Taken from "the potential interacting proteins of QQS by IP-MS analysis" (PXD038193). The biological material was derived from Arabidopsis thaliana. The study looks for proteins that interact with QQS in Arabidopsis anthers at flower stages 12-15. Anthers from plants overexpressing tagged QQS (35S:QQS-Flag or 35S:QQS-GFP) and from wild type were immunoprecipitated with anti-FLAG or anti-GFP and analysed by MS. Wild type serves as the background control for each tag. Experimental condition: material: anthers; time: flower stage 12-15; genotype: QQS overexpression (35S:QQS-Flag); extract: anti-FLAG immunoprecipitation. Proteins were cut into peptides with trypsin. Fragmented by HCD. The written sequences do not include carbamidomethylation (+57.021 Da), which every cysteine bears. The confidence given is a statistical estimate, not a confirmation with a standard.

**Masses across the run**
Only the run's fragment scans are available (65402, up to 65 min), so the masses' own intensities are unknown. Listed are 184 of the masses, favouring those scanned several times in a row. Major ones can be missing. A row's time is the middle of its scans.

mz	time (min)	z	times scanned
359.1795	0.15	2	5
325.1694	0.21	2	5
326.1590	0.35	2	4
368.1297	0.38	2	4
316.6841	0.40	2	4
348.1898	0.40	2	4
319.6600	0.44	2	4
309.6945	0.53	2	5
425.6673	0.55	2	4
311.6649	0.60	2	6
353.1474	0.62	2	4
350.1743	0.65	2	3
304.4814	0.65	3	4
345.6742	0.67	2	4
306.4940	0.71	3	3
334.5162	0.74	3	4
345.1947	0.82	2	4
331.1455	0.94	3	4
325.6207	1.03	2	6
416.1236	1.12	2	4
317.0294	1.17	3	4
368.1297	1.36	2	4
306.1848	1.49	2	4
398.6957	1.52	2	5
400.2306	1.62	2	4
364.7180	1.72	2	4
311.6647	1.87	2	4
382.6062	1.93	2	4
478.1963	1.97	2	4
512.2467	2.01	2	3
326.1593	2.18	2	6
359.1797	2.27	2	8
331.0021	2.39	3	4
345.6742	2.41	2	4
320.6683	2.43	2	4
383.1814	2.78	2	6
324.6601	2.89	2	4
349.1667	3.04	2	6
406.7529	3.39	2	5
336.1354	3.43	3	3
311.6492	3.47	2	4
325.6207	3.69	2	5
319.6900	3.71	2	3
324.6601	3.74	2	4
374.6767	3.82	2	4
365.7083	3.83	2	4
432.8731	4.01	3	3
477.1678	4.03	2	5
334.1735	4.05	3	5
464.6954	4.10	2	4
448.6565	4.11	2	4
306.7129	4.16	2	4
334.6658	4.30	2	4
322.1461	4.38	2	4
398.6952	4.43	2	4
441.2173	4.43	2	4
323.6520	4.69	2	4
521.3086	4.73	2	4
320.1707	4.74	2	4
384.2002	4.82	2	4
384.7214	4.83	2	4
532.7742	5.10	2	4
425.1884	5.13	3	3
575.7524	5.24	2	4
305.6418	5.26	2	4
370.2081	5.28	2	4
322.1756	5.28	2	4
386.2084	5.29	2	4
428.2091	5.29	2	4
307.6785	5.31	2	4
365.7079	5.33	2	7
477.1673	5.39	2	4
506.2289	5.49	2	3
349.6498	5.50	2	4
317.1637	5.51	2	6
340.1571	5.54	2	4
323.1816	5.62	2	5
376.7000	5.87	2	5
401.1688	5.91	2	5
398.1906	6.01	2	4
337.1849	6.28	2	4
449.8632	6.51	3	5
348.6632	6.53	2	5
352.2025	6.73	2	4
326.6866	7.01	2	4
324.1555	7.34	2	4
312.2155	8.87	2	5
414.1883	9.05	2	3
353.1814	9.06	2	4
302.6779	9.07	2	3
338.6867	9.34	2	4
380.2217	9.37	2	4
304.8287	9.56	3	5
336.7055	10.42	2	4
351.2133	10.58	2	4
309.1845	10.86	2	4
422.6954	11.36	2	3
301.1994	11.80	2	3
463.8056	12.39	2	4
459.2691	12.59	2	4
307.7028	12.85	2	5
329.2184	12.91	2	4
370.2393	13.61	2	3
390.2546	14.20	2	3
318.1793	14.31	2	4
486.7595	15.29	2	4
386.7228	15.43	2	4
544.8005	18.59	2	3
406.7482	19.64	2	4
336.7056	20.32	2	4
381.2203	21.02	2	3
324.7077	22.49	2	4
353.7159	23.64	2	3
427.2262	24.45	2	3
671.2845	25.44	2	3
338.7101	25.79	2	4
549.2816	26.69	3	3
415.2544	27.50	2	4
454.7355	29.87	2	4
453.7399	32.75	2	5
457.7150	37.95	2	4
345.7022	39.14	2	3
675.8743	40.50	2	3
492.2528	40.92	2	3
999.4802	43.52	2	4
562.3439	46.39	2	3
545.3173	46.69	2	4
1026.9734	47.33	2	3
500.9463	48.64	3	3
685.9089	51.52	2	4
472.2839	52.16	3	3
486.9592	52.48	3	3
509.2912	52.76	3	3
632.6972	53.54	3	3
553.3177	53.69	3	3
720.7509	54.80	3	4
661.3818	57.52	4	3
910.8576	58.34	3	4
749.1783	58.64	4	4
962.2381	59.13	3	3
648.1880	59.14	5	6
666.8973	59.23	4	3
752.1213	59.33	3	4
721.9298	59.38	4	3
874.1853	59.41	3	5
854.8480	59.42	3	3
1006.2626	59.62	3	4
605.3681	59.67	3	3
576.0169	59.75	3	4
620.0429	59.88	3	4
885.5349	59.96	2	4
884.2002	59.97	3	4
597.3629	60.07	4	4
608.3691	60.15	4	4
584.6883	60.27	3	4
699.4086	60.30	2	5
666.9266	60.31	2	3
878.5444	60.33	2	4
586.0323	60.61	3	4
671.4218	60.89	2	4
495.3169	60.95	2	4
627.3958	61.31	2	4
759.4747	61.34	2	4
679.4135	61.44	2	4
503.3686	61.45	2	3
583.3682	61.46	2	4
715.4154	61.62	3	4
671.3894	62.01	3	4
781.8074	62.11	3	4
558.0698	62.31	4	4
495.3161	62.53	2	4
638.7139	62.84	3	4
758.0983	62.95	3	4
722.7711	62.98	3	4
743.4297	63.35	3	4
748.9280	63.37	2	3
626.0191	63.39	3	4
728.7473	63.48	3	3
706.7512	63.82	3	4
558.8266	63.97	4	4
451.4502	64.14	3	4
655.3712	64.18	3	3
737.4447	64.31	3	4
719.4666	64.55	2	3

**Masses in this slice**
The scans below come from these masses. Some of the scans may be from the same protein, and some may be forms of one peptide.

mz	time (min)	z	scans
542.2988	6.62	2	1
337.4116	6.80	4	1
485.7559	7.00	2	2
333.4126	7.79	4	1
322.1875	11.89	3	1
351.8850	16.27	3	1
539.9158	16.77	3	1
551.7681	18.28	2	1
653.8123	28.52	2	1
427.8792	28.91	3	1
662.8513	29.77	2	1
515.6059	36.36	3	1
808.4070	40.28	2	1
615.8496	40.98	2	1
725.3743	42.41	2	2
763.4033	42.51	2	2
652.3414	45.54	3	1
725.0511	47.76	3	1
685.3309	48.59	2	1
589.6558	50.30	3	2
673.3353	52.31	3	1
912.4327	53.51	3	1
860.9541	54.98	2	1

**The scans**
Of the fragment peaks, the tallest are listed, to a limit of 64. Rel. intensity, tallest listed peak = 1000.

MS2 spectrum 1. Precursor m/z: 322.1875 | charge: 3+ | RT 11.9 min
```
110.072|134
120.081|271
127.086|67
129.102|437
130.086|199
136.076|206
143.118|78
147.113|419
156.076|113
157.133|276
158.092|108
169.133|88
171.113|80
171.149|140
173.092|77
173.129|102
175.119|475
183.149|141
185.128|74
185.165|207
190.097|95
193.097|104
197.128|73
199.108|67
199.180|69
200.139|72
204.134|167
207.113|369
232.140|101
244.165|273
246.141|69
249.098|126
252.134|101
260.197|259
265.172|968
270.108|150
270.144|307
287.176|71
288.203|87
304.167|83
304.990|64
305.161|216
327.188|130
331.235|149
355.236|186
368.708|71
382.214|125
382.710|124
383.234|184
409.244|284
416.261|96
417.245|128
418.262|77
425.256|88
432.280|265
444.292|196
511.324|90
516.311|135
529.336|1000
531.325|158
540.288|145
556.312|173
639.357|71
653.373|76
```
Peak assignments:
y1	147.113
y2	260.197
y7²⁺	418.262
y1-H2O	129.102
y1-NH3	130.086
a3	287.176
imm(Y)	136.076
Best candidate: EKGNYLLK [unlikely]; alternatively NRAPTLHR [unlikely]
The fragments do not clearly separate these candidates.

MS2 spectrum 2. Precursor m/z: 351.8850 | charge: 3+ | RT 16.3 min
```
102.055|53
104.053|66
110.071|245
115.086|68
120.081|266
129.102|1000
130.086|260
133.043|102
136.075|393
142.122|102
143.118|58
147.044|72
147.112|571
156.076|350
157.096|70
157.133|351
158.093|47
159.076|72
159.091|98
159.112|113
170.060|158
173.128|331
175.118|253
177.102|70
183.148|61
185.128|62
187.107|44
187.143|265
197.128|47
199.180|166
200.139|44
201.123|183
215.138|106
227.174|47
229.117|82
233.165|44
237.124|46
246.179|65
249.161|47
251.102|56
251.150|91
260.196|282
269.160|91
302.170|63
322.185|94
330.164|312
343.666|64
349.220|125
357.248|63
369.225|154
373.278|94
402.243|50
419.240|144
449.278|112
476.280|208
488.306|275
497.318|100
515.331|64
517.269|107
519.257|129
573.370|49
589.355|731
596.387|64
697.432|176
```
Peak assignments:
y1	175.118
y3	369.225
y4	497.318
y4²⁺	249.161
y5	596.387
y6	697.432
y6²⁺	349.220
y8²⁺	449.278
b2	157.096
y1-NH3	158.093
a2	129.102
int. TVT	302.170
Best candidate: GVTVTVKPPR [confident]

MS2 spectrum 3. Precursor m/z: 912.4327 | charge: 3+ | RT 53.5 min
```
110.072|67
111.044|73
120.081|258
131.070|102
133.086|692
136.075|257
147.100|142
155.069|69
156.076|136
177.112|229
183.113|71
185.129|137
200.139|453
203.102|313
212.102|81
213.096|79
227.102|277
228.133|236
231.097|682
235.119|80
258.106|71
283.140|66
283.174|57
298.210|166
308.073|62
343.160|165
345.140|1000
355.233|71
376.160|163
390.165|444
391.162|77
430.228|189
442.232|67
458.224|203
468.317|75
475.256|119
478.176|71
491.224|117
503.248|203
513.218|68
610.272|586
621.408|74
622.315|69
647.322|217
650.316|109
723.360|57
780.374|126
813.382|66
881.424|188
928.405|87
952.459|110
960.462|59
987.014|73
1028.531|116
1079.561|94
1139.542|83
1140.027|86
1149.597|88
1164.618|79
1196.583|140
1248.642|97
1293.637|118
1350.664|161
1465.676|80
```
Peak assignments:
y1	156.076
y2	213.096
y3	376.160
y4	513.218
y5	610.272
y6	723.360
y7	780.374
y8	881.424
y9	952.459
y11	1196.583
y12	1293.637
y12²⁺	647.322
y13	1350.664
y14	1465.676
y20²⁺	1139.542
b2	231.097
b3	345.140
b4	458.224
b8	960.462
a2	203.102
a4	430.228
int. NL-CO	200.139
int. PE	227.102
int. NL	228.133
int. PH	235.119
int. PEY	390.165
int. LPEY	503.248
int. PEYIF	650.316
int. PEYIFY	813.382
imm(H)	110.072
imm(F)	120.081
imm(Y)	136.075
Best candidate: TENLPEYIFYDGPPFATGLPHYGH [confident]

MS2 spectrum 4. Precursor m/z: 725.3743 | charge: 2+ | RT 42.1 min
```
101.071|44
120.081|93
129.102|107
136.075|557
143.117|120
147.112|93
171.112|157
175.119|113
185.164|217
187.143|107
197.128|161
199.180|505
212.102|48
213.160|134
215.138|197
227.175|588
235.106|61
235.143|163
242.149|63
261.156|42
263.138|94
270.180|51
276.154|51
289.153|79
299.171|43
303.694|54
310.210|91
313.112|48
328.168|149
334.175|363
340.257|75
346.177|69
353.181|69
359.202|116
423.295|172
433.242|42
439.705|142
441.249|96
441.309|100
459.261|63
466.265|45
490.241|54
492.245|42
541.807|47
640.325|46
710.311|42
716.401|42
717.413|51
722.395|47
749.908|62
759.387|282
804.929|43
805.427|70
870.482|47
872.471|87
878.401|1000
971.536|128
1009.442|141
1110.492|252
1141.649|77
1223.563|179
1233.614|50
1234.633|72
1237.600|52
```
Peak assignments:
y1	175.119
y4	492.245
y6	710.311
y8	878.401
y8²⁺	439.705
y9	1009.442
y10	1110.492
y11	1223.563
b2	227.175
b3	340.257
b4	441.309
b4-H2O	423.295
a2	199.180
int. ITM-H2O	328.168
int. ITM	346.177
int. IITM	459.261
Best candidate: LIITMPASMSTER [confident]
Probably mixed in: VAYVLQGAGTAGIVLPEKEEK [z=3] - y1 147.112, b2 171.112, y2 276.154, b3 334.175, b4 433.242, y6 759.387, y7 872.471, y8 971.536, y10 1141.649

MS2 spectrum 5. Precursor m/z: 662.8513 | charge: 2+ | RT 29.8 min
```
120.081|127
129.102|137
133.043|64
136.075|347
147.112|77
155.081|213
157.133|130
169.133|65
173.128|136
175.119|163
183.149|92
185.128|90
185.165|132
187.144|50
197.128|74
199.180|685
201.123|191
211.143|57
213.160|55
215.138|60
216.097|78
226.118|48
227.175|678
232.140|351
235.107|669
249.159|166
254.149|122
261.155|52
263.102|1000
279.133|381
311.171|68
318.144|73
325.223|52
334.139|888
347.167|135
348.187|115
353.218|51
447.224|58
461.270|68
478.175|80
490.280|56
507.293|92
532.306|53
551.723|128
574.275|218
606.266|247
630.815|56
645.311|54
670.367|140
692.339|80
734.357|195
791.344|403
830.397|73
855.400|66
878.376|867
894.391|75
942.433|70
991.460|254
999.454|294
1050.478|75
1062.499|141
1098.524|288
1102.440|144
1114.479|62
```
Peak assignments:
y1	147.112
y2	261.155
y3	348.187
y4	461.270
y5	532.306
y6	692.339
y7	855.400
y8	942.433
y9	999.454
y10	1098.524
b2	227.175
y1-H2O	129.102
a2	199.180
imm(C(cam))	133.043
imm(Y)	136.075
Best candidate: ILVGSYCALSNK [confident]

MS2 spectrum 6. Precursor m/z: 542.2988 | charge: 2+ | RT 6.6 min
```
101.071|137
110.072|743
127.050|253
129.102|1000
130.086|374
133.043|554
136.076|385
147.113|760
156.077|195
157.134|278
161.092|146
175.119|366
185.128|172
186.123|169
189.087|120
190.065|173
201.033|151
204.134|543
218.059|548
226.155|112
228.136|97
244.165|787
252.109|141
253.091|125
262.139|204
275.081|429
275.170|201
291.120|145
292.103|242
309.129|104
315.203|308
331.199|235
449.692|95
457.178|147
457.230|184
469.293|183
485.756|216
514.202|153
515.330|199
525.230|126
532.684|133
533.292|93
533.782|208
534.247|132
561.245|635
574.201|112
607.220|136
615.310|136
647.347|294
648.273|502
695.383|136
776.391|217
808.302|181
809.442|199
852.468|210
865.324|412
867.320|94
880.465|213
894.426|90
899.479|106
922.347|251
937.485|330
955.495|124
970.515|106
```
Peak assignments:
y1	147.113
y2	204.134
y3	275.170
y6	615.310
y8	899.479
y9	970.515
y9²⁺	485.756
b2	185.128
b4	469.293
b6	695.383
b8	880.465
b9	937.485
y1-H2O	129.102
y1-NH3	130.086
y2-H2O	186.123
a2	157.134
a8	852.468
prec-H2O²⁺	533.292
prec-NH3²⁺	533.782
imm(Q)	101.071
Best candidate: LAQRPENAGK [confident]

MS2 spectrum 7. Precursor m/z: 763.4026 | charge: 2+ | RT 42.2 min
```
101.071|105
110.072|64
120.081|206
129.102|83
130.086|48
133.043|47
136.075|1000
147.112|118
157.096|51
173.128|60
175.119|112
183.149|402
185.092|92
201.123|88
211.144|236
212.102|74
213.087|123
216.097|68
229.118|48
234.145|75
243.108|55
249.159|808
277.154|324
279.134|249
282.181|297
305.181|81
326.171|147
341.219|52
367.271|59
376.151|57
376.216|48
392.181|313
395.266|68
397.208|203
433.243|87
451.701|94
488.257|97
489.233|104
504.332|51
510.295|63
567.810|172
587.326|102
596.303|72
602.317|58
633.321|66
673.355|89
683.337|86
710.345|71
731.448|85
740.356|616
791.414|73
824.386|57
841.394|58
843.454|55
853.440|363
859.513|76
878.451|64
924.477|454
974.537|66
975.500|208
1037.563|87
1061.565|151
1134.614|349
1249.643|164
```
Peak assignments:
y1	147.112
y2	234.145
y3	305.181
y4	376.216
y5	433.243
y6	596.303
y7	683.337
y8	740.356
y9	853.440
y10	924.477
y11	1037.563
y12	1134.614
y12²⁺	567.810
y13	1249.643
b2	277.154
b3	392.181
b4	489.233
b5	602.317
b6	673.355
b8	843.454
y1-H2O	129.102
y1-NH3	130.086
a2	249.159
int. PI-CO	183.149
int. DP-CO	185.092
int. LD-CO	201.123
int. PI	211.144
int. DP	213.087
int. LD	229.118
int. PIA	282.181
int. LDP	326.171
int. PIAI	395.266
int. DPIA	397.208
imm(Y)	136.075
Best candidate: YLDPIAIGSYGAASK [confident]

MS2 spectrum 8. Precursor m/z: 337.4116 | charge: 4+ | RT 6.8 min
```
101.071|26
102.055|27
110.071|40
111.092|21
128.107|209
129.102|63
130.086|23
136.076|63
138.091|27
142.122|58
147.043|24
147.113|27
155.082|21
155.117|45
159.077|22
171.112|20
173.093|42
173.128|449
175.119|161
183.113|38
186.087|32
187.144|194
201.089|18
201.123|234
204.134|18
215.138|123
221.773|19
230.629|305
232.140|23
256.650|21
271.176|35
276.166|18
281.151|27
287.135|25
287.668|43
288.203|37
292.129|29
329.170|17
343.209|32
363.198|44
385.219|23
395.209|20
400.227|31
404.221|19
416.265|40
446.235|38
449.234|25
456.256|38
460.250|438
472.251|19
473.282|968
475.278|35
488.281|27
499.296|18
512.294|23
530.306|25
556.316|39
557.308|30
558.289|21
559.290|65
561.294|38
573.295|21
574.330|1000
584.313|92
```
Peak assignments:
y1	175.119
y2	276.166
y4	512.294
y4²⁺	256.650
b2	292.129
y7-H2O²⁺	395.209
imm(Q)	101.071
imm(H)	110.071
imm(Y)	136.076
Best candidate: YQTM(ox)TGHHVTR [probable]

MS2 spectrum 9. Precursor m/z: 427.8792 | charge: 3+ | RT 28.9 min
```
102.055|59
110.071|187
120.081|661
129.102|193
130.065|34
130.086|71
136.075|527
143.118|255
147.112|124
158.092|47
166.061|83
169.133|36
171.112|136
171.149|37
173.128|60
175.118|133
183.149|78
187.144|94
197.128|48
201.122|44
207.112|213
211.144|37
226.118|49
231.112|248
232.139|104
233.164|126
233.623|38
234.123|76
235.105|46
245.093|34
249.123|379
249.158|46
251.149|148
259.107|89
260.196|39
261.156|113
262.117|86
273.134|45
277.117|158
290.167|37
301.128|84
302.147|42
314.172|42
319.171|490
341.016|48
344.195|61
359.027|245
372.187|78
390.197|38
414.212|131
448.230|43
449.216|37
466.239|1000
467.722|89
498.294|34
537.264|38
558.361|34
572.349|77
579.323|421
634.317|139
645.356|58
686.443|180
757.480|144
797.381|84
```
Peak assignments:
y1	147.112
y2	261.156
y3	390.197
y4	537.264
y5	634.317
y6	797.381
y7²⁺	467.722
b2	235.105
y1-H2O	129.102
y1-NH3	130.086
y3-H2O	372.187
b4-H2O²⁺	234.123
a2	207.112
int. YIH	414.212
imm(E)	102.055
imm(H)	110.071
imm(F)	120.081
imm(Y)	136.075
Best candidate: AYIHYPFENK [confident]

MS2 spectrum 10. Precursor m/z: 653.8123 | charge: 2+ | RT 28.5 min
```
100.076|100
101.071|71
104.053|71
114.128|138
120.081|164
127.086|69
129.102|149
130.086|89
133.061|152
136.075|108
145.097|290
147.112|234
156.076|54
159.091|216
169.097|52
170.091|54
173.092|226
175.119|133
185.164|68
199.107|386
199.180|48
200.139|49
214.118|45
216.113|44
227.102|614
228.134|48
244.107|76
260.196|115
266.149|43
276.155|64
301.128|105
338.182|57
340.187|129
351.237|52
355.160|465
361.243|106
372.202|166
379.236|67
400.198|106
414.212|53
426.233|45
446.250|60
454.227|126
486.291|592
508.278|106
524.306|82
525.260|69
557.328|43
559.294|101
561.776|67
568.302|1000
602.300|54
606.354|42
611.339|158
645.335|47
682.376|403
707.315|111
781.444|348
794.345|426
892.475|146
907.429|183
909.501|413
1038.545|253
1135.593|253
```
Peak assignments:
y1	175.119
y6	707.315
y7	794.345
y8	907.429
b3	214.118
b4	400.198
a2	129.102
a4	372.202
imm(W)	159.091
Best candidate: VGGWISSACVDR [probable]
Probably mixed in: ATPEQVASYTLK [z=2] - y1 147.112, b2 173.092, y2 260.196, y3 361.243, y4 524.306, y5 611.339, y6 682.376, y7 781.444, y8 909.501, y9 1038.545, y10 1135.593

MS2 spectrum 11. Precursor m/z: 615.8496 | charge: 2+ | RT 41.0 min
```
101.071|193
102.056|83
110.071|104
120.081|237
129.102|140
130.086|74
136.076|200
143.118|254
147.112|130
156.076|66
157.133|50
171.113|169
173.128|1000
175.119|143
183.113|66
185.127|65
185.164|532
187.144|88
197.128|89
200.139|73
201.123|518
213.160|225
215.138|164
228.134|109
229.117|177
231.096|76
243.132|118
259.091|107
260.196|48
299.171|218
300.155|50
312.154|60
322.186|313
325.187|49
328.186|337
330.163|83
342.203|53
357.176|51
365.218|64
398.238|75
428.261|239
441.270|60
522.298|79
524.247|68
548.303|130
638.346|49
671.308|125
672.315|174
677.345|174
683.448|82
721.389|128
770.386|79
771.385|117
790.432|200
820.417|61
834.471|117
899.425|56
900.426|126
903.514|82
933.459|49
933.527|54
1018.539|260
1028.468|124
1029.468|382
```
Peak assignments:
y1	147.112
y2	260.196
y5	548.303
y6	677.345
y7	790.432
y8	903.514
y9	1018.539
b2	213.160
b3	328.186
b4	441.270
y1-H2O	129.102
y1-NH3	130.086
a2	185.164
int. LES-H2O	312.154
int. LES	330.163
int. LDL	342.203
imm(E)	102.056
Best candidate: VLDLLESSNLK [confident]

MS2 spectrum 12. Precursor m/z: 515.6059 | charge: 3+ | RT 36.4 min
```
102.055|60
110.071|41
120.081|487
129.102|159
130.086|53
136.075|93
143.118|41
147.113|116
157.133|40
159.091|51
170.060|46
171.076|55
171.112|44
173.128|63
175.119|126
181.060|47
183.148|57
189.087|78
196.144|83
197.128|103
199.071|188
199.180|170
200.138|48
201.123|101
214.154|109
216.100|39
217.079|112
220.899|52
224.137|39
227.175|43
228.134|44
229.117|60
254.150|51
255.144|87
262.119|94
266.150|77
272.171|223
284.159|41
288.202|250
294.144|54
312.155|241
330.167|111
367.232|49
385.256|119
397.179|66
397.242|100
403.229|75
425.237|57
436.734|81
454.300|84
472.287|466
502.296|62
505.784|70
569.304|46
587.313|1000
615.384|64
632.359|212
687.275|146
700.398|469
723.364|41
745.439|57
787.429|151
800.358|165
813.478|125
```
Peak assignments:
y1	147.113
y6	632.359
y7	745.439
b4²⁺	229.117
b6	687.275
b7	800.358
y1-H2O	129.102
y1-NH3	130.086
Best candidate: KPACDDIIGLDSLK [probable]

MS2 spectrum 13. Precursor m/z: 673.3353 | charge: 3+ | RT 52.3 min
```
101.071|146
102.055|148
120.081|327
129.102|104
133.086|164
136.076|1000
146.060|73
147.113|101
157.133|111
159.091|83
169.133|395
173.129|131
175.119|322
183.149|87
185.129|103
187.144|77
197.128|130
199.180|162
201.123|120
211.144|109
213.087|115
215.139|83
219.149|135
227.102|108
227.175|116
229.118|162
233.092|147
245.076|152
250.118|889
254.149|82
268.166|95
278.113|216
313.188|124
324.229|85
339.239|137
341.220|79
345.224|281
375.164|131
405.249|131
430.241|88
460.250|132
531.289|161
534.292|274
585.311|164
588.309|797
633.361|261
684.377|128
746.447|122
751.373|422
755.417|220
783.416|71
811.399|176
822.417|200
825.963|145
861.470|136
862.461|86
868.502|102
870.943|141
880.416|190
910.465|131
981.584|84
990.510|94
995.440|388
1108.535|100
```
Peak assignments:
y1	175.119
y3	345.224
y4	460.250
y5	531.289
y6	588.309
y7	751.373
y8	880.416
y9	995.440
y10	1108.535
y15²⁺	822.417
y16²⁺	870.943
b2	278.113
b3	375.164
b7	811.399
b8	910.465
a2	250.118
int. PL-CO	183.149
int. EV-CO	201.123
int. PL	211.144
int. EV	229.118
int. DE	245.076
int. PPPL	405.249
int. PPPLE	534.292
int. PPPLEV	633.361
imm(E)	102.055
imm(Y)	136.076
Best candidate: NYPPPLEVIDEYGADAVR [confident]

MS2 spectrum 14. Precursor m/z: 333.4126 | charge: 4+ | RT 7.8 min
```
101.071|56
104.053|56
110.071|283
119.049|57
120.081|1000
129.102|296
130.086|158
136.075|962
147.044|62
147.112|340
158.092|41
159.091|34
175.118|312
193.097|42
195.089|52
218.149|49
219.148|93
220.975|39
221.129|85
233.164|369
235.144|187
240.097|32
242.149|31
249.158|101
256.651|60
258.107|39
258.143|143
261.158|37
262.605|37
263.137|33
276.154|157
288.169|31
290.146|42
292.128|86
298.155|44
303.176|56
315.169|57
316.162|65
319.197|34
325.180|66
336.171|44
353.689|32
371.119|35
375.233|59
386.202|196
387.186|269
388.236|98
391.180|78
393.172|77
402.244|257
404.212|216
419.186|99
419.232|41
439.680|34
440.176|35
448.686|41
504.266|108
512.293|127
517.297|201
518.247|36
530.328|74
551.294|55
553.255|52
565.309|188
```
Relative to scan 8, the neutral mass is about 16.00 Da lighter. Shared peaks include scan 8's b2, y1, y4 and y4²⁺.
Peak assignments:
y1	175.118
y3	375.233
y4	512.293
y4²⁺	256.651
y5²⁺	325.180
y6²⁺	353.689
y7²⁺	404.212
b2	292.128
b3	393.172
y1-NH3	158.092
imm(Q)	101.071
imm(M)	104.053
imm(H)	110.071
imm(Y)	136.075
Best candidate: YQTMTGHHVTR [confident]

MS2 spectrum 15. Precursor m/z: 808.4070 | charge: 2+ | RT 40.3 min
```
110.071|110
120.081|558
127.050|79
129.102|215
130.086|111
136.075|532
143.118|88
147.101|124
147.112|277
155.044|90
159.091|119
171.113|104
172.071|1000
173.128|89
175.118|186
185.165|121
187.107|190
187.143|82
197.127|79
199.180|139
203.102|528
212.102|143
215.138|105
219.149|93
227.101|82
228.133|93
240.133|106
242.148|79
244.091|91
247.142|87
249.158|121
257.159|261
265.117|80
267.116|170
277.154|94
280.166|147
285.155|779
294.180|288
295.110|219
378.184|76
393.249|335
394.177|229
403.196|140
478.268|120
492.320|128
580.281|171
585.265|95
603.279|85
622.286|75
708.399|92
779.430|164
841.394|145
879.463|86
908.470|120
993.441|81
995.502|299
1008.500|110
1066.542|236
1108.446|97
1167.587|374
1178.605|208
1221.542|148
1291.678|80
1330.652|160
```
Peak assignments:
y1	147.112
y2	294.180
y3	393.249
y4	492.320
y7	779.430
y8	908.470
y9	995.502
y10	1066.542
y11	1167.587
y12	1330.652
b2	172.071
b3	285.155
y1-H2O	129.102
y1-NH3	130.086
y2-NH3	277.154
b2-NH3	155.044
b6-NH3	603.279
a3	257.159
int. VF-CO	219.149
int. NL	228.133
int. VF	247.142
int. YT	265.117
imm(F)	120.081
imm(Y)	136.075
Best candidate: GNLYTASEATDVVFK isolated at M+1 [confident]

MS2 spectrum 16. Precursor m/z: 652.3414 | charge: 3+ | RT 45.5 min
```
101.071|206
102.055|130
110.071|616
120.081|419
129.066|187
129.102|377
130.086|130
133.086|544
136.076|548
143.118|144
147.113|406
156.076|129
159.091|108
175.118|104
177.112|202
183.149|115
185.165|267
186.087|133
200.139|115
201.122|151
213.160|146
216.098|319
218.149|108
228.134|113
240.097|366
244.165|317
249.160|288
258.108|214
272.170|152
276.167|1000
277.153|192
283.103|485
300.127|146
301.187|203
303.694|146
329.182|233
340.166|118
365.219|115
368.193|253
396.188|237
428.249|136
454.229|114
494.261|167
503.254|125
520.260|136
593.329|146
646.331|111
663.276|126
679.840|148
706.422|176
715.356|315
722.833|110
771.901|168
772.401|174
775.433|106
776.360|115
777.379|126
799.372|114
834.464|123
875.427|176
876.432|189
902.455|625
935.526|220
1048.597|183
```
Peak assignments:
y1	175.118
y2	276.167
y8	902.455
y9²⁺	520.260
y12²⁺	679.840
y13²⁺	715.356
y14²⁺	771.901
b2	186.087
b3	300.127
b3-NH3	283.103
b4-NH3	396.188
a1	101.071
prec-H2O³⁺	646.331
imm(E)	102.055
imm(H)	110.071
imm(F)	120.081
y14²⁺+i	772.401
Best candidate: QGNLLATAFHPELTADTR [confident]

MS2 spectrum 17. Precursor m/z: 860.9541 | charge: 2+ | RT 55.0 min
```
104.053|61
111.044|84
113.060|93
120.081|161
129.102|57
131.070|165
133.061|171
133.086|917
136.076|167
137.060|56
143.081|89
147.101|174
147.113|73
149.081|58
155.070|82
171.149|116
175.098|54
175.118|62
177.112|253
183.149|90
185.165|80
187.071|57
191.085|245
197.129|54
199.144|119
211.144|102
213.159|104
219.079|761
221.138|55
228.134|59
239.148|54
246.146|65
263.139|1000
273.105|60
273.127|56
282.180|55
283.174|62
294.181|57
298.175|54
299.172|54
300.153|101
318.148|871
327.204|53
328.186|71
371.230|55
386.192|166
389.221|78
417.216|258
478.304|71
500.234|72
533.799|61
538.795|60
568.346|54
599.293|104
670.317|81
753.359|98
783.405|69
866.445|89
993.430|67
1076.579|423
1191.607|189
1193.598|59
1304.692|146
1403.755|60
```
Peak assignments:
y1	147.113
y2	294.181
y4	478.304
y6	753.359
y7	866.445
y9	1076.579
y9²⁺	538.795
y10	1191.607
y11	1304.692
y12	1403.755
b2	219.079
b3	318.148
b4	417.216
y1-H2O	129.102
a2	191.085
a4	389.221
int. DAL	300.153
int. VLD	328.186
int. PILCDA	670.317
imm(M)	104.053
imm(F)	120.081
Best candidate: SMVVLDPILCDALFK [confident]

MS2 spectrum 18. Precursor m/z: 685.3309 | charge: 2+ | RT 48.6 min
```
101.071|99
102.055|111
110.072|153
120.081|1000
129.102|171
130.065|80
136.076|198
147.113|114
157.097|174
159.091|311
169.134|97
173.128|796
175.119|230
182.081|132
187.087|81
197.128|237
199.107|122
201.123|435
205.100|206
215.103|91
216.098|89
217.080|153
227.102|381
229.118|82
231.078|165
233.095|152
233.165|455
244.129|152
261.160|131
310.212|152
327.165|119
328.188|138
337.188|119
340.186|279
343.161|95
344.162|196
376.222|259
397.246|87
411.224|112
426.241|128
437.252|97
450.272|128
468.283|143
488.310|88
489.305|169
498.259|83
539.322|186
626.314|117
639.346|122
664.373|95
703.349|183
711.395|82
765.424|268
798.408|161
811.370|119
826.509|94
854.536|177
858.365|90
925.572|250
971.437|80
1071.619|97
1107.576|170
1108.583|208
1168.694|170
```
Peak assignments:
y1	147.113
b2	233.095
y1-H2O	129.102
a2	205.100
imm(E)	102.055
imm(F)	120.081
Best candidate: TMIEEFLTEEK [possible]
Probably mixed in: TVSGVAGPLVILDK [z=2] - b2 201.123, y4 488.310, y8 854.536, y9 925.572, y12 1168.694

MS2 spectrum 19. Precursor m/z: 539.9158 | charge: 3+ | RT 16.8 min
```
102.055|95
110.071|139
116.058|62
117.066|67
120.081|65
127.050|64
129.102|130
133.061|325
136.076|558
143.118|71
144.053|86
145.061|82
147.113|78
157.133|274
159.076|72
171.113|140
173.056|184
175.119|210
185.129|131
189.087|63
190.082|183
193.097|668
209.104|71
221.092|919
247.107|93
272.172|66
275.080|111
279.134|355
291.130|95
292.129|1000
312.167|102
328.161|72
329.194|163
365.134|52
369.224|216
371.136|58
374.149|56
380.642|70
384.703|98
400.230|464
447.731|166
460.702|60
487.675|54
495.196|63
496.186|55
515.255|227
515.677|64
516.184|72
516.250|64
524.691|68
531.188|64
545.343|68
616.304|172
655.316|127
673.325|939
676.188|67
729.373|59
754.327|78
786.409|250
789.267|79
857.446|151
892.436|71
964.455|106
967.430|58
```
Peak assignments:
y1	175.119
y2	272.172
y3	369.224
y6	729.373
y7	892.436
y8²⁺	515.255
b2	145.061
b2-H2O	127.050
a2	117.066
imm(E)	102.055
imm(H)	110.071
imm(Y)	136.076
Best candidate: GSEESVHYCSIPPR [confident]

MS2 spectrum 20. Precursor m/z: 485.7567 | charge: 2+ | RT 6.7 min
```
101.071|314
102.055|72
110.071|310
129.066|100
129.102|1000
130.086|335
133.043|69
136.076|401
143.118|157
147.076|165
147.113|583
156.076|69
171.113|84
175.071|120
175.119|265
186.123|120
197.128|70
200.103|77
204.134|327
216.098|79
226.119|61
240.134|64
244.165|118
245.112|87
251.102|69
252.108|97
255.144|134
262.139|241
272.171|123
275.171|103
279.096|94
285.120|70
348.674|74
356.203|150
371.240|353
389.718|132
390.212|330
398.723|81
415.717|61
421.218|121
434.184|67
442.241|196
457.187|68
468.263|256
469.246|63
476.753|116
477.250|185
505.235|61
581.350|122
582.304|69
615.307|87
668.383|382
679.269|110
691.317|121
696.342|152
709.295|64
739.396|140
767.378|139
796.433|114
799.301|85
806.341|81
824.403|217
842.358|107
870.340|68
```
Against scan 6, this peptide measures about 113.08 Da lighter. Shared peaks include that scan's y1, y2, y3 and y6. Moved by the same mass: scan 6's b4 to 356.203 (b3 here), b6 to 582.304 (b5 here), b8 to 767.378 (b7 here), b9 to 824.403 (b8 here).
Peak assignments:
y1	147.113
y2	204.134
y3	275.171
y6	615.307
b2	200.103
b3	356.203
b5	582.304
b6	696.342
b6²⁺	348.674
b7	767.378
b8	824.403
y1-H2O	129.102
y1-NH3	130.086
y2-H2O	186.123
prec-H2O²⁺	476.753
imm(Q)	101.071
imm(E)	102.055
Best candidate: AQRPENAGK [confident]

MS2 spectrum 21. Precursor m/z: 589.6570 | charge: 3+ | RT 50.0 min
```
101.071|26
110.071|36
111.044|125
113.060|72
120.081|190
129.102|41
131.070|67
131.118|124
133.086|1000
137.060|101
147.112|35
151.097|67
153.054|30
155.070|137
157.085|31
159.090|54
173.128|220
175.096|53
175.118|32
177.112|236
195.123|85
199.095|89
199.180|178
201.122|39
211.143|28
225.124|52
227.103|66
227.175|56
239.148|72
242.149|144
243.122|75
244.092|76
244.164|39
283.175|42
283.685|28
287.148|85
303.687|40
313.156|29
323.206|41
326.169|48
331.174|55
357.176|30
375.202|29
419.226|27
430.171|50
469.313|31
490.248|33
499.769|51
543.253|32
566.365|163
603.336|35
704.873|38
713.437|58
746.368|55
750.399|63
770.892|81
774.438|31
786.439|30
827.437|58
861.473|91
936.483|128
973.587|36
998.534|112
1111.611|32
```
Peak assignments:
y1	175.118
y7	774.438
y8	861.473
y9	998.534
y9²⁺	499.769
y10	1111.611
y13²⁺	770.892
y14²⁺	827.437
b2	227.175
y12-NH3²⁺	704.873
a2	199.180
imm(Q)	101.071
imm(H)	110.071
imm(W)	159.090
Best candidate: ILDQWIHSATQSLVR [probable]

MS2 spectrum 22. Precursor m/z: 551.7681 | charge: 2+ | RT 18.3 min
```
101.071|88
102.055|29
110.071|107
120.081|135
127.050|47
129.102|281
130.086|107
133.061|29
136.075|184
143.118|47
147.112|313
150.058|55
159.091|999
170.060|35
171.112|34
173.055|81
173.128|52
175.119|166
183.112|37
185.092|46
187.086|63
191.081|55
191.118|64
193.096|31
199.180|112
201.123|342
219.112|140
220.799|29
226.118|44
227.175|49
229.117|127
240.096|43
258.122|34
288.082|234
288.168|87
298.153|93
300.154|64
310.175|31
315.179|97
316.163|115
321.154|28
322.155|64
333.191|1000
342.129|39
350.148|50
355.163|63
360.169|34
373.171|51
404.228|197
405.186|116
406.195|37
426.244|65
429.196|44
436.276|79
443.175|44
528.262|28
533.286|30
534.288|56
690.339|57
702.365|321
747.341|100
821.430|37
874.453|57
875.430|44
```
Peak assignments:
y1	147.112
y6	702.365
b2	173.055
b3	288.082
y1-H2O	129.102
y1-NH3	130.086
imm(E)	102.055
Best candidate: GDDIPEDTIK [probable]

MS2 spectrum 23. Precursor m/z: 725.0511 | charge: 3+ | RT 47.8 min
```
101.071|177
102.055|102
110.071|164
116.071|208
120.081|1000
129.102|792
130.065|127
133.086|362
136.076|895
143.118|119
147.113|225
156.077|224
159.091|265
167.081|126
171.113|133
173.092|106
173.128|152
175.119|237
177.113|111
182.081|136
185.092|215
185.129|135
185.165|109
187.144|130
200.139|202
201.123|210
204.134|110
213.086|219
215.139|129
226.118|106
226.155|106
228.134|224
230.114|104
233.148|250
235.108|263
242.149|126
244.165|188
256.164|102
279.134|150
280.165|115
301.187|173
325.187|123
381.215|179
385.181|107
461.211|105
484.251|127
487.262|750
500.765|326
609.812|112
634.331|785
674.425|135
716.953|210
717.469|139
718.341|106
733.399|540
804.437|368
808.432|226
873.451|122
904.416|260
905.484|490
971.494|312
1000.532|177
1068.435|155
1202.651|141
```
Peak assignments:
y1	175.119
y4	487.262
y5	634.331
y6	733.399
y7	804.437
y8	905.484
y11	1202.651
b2	226.155
b8	808.432
b9	971.494
y16-H2O²⁺	873.451
imm(F)	120.081
imm(Y)	136.076
Best candidate: KPSPGNLNYPSITAVFPTNR [probable]

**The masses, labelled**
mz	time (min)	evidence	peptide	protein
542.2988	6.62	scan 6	LAQRPENAGK	OASA1
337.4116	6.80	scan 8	YQTM(ox)TGHHVTR	At4g10320
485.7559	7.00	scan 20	AQRPENAGK	OASA1
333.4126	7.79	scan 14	YQTMTGHHVTR	At4g10320
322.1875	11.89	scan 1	EKGNYLLK (only a guess)	-
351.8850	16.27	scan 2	GVTVTVKPPR	SBT1.6
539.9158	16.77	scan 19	GSEESVHYCSIPPR	At4g10320
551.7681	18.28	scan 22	GDDIPEDTIK	LA1
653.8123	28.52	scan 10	VGGWISSACVDR	Translation initiation factor eIF2B subunit gamma (Q1G3F7)
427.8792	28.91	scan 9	AYIHYPFENK	At4g10320
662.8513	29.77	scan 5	ILVGSYCALSNK	EIF6-2
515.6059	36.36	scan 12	KPACDDIIGLDSLK	Translation initiation factor eIF2B subunit gamma (Q1G3F7)
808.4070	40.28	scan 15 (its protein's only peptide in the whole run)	GNLYTASEATDVVFK isolated at M+1	hypothetical protein (A0A7G2E6L3) (rests on one peptide)
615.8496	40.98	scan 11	VLDLLESSNLK	Translation initiation factor eIF2B subunit gamma (Q1G3F7)
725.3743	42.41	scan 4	LIITMPASMSTER	OASA1
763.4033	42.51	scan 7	YLDPIAIGSYGAASK	SBT1.6
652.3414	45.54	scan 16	QGNLLATAFHPELTADTR	PDX2
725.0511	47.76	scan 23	KPSPGNLNYPSITAVFPTNR	SBT1.6
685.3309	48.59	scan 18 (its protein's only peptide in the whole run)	TMIEEFLTEEK (uncertain)	TTM3, if the peptide is right (rests on one peptide)
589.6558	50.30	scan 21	ILDQWIHSATQSLVR	At4g10320
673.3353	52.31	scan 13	NYPPPLEVIDEYGADAVR	At4g10320
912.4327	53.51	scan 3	TENLPEYIFYDGPPFATGLPHYGH	At4g10320
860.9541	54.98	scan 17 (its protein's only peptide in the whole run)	SMVVLDPILCDALFK	hypothetical protein (A0A7G2E6L3) (rests on one peptide)

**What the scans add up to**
- Scans 2, 7 and 23: 3 peptides of Subtilisin-like protease SBT1.6 (SBT1.6, O49607). These scans cover residues 287-301, 648-667 and 698-707 of its 764 residues.
- Scans 3, 8, 9, 13, 14, 19 and 21: 6 peptides of Isoleucine--tRNA ligase, cytoplasmic (At4g10320, F4JLM5). These scans cover residues 36-59, 72-82, 568-577, 639-656, 723-737 and 822-835 of its 1190 residues.
- Scans 4, 6 and 20: 3 peptides of Cysteine synthase 1 (OASA1, P47998). These scans cover residues 93-105 and 280-289 of its 322 residues.
- Scans 10, 11 and 12: 3 peptides of Translation initiation factor eIF2B subunit gamma (At5g19485, Q1G3F7). These scans cover residues 40-50, 65-76 and 159-172 of its 456 residues.
- Scans 15 and 17: 2 peptides of hypothetical protein (AT9943_LOCUS5214, A0A7G2E6L3). These scans cover residues 994-1008 and 1022-1036 of its 1172 residues.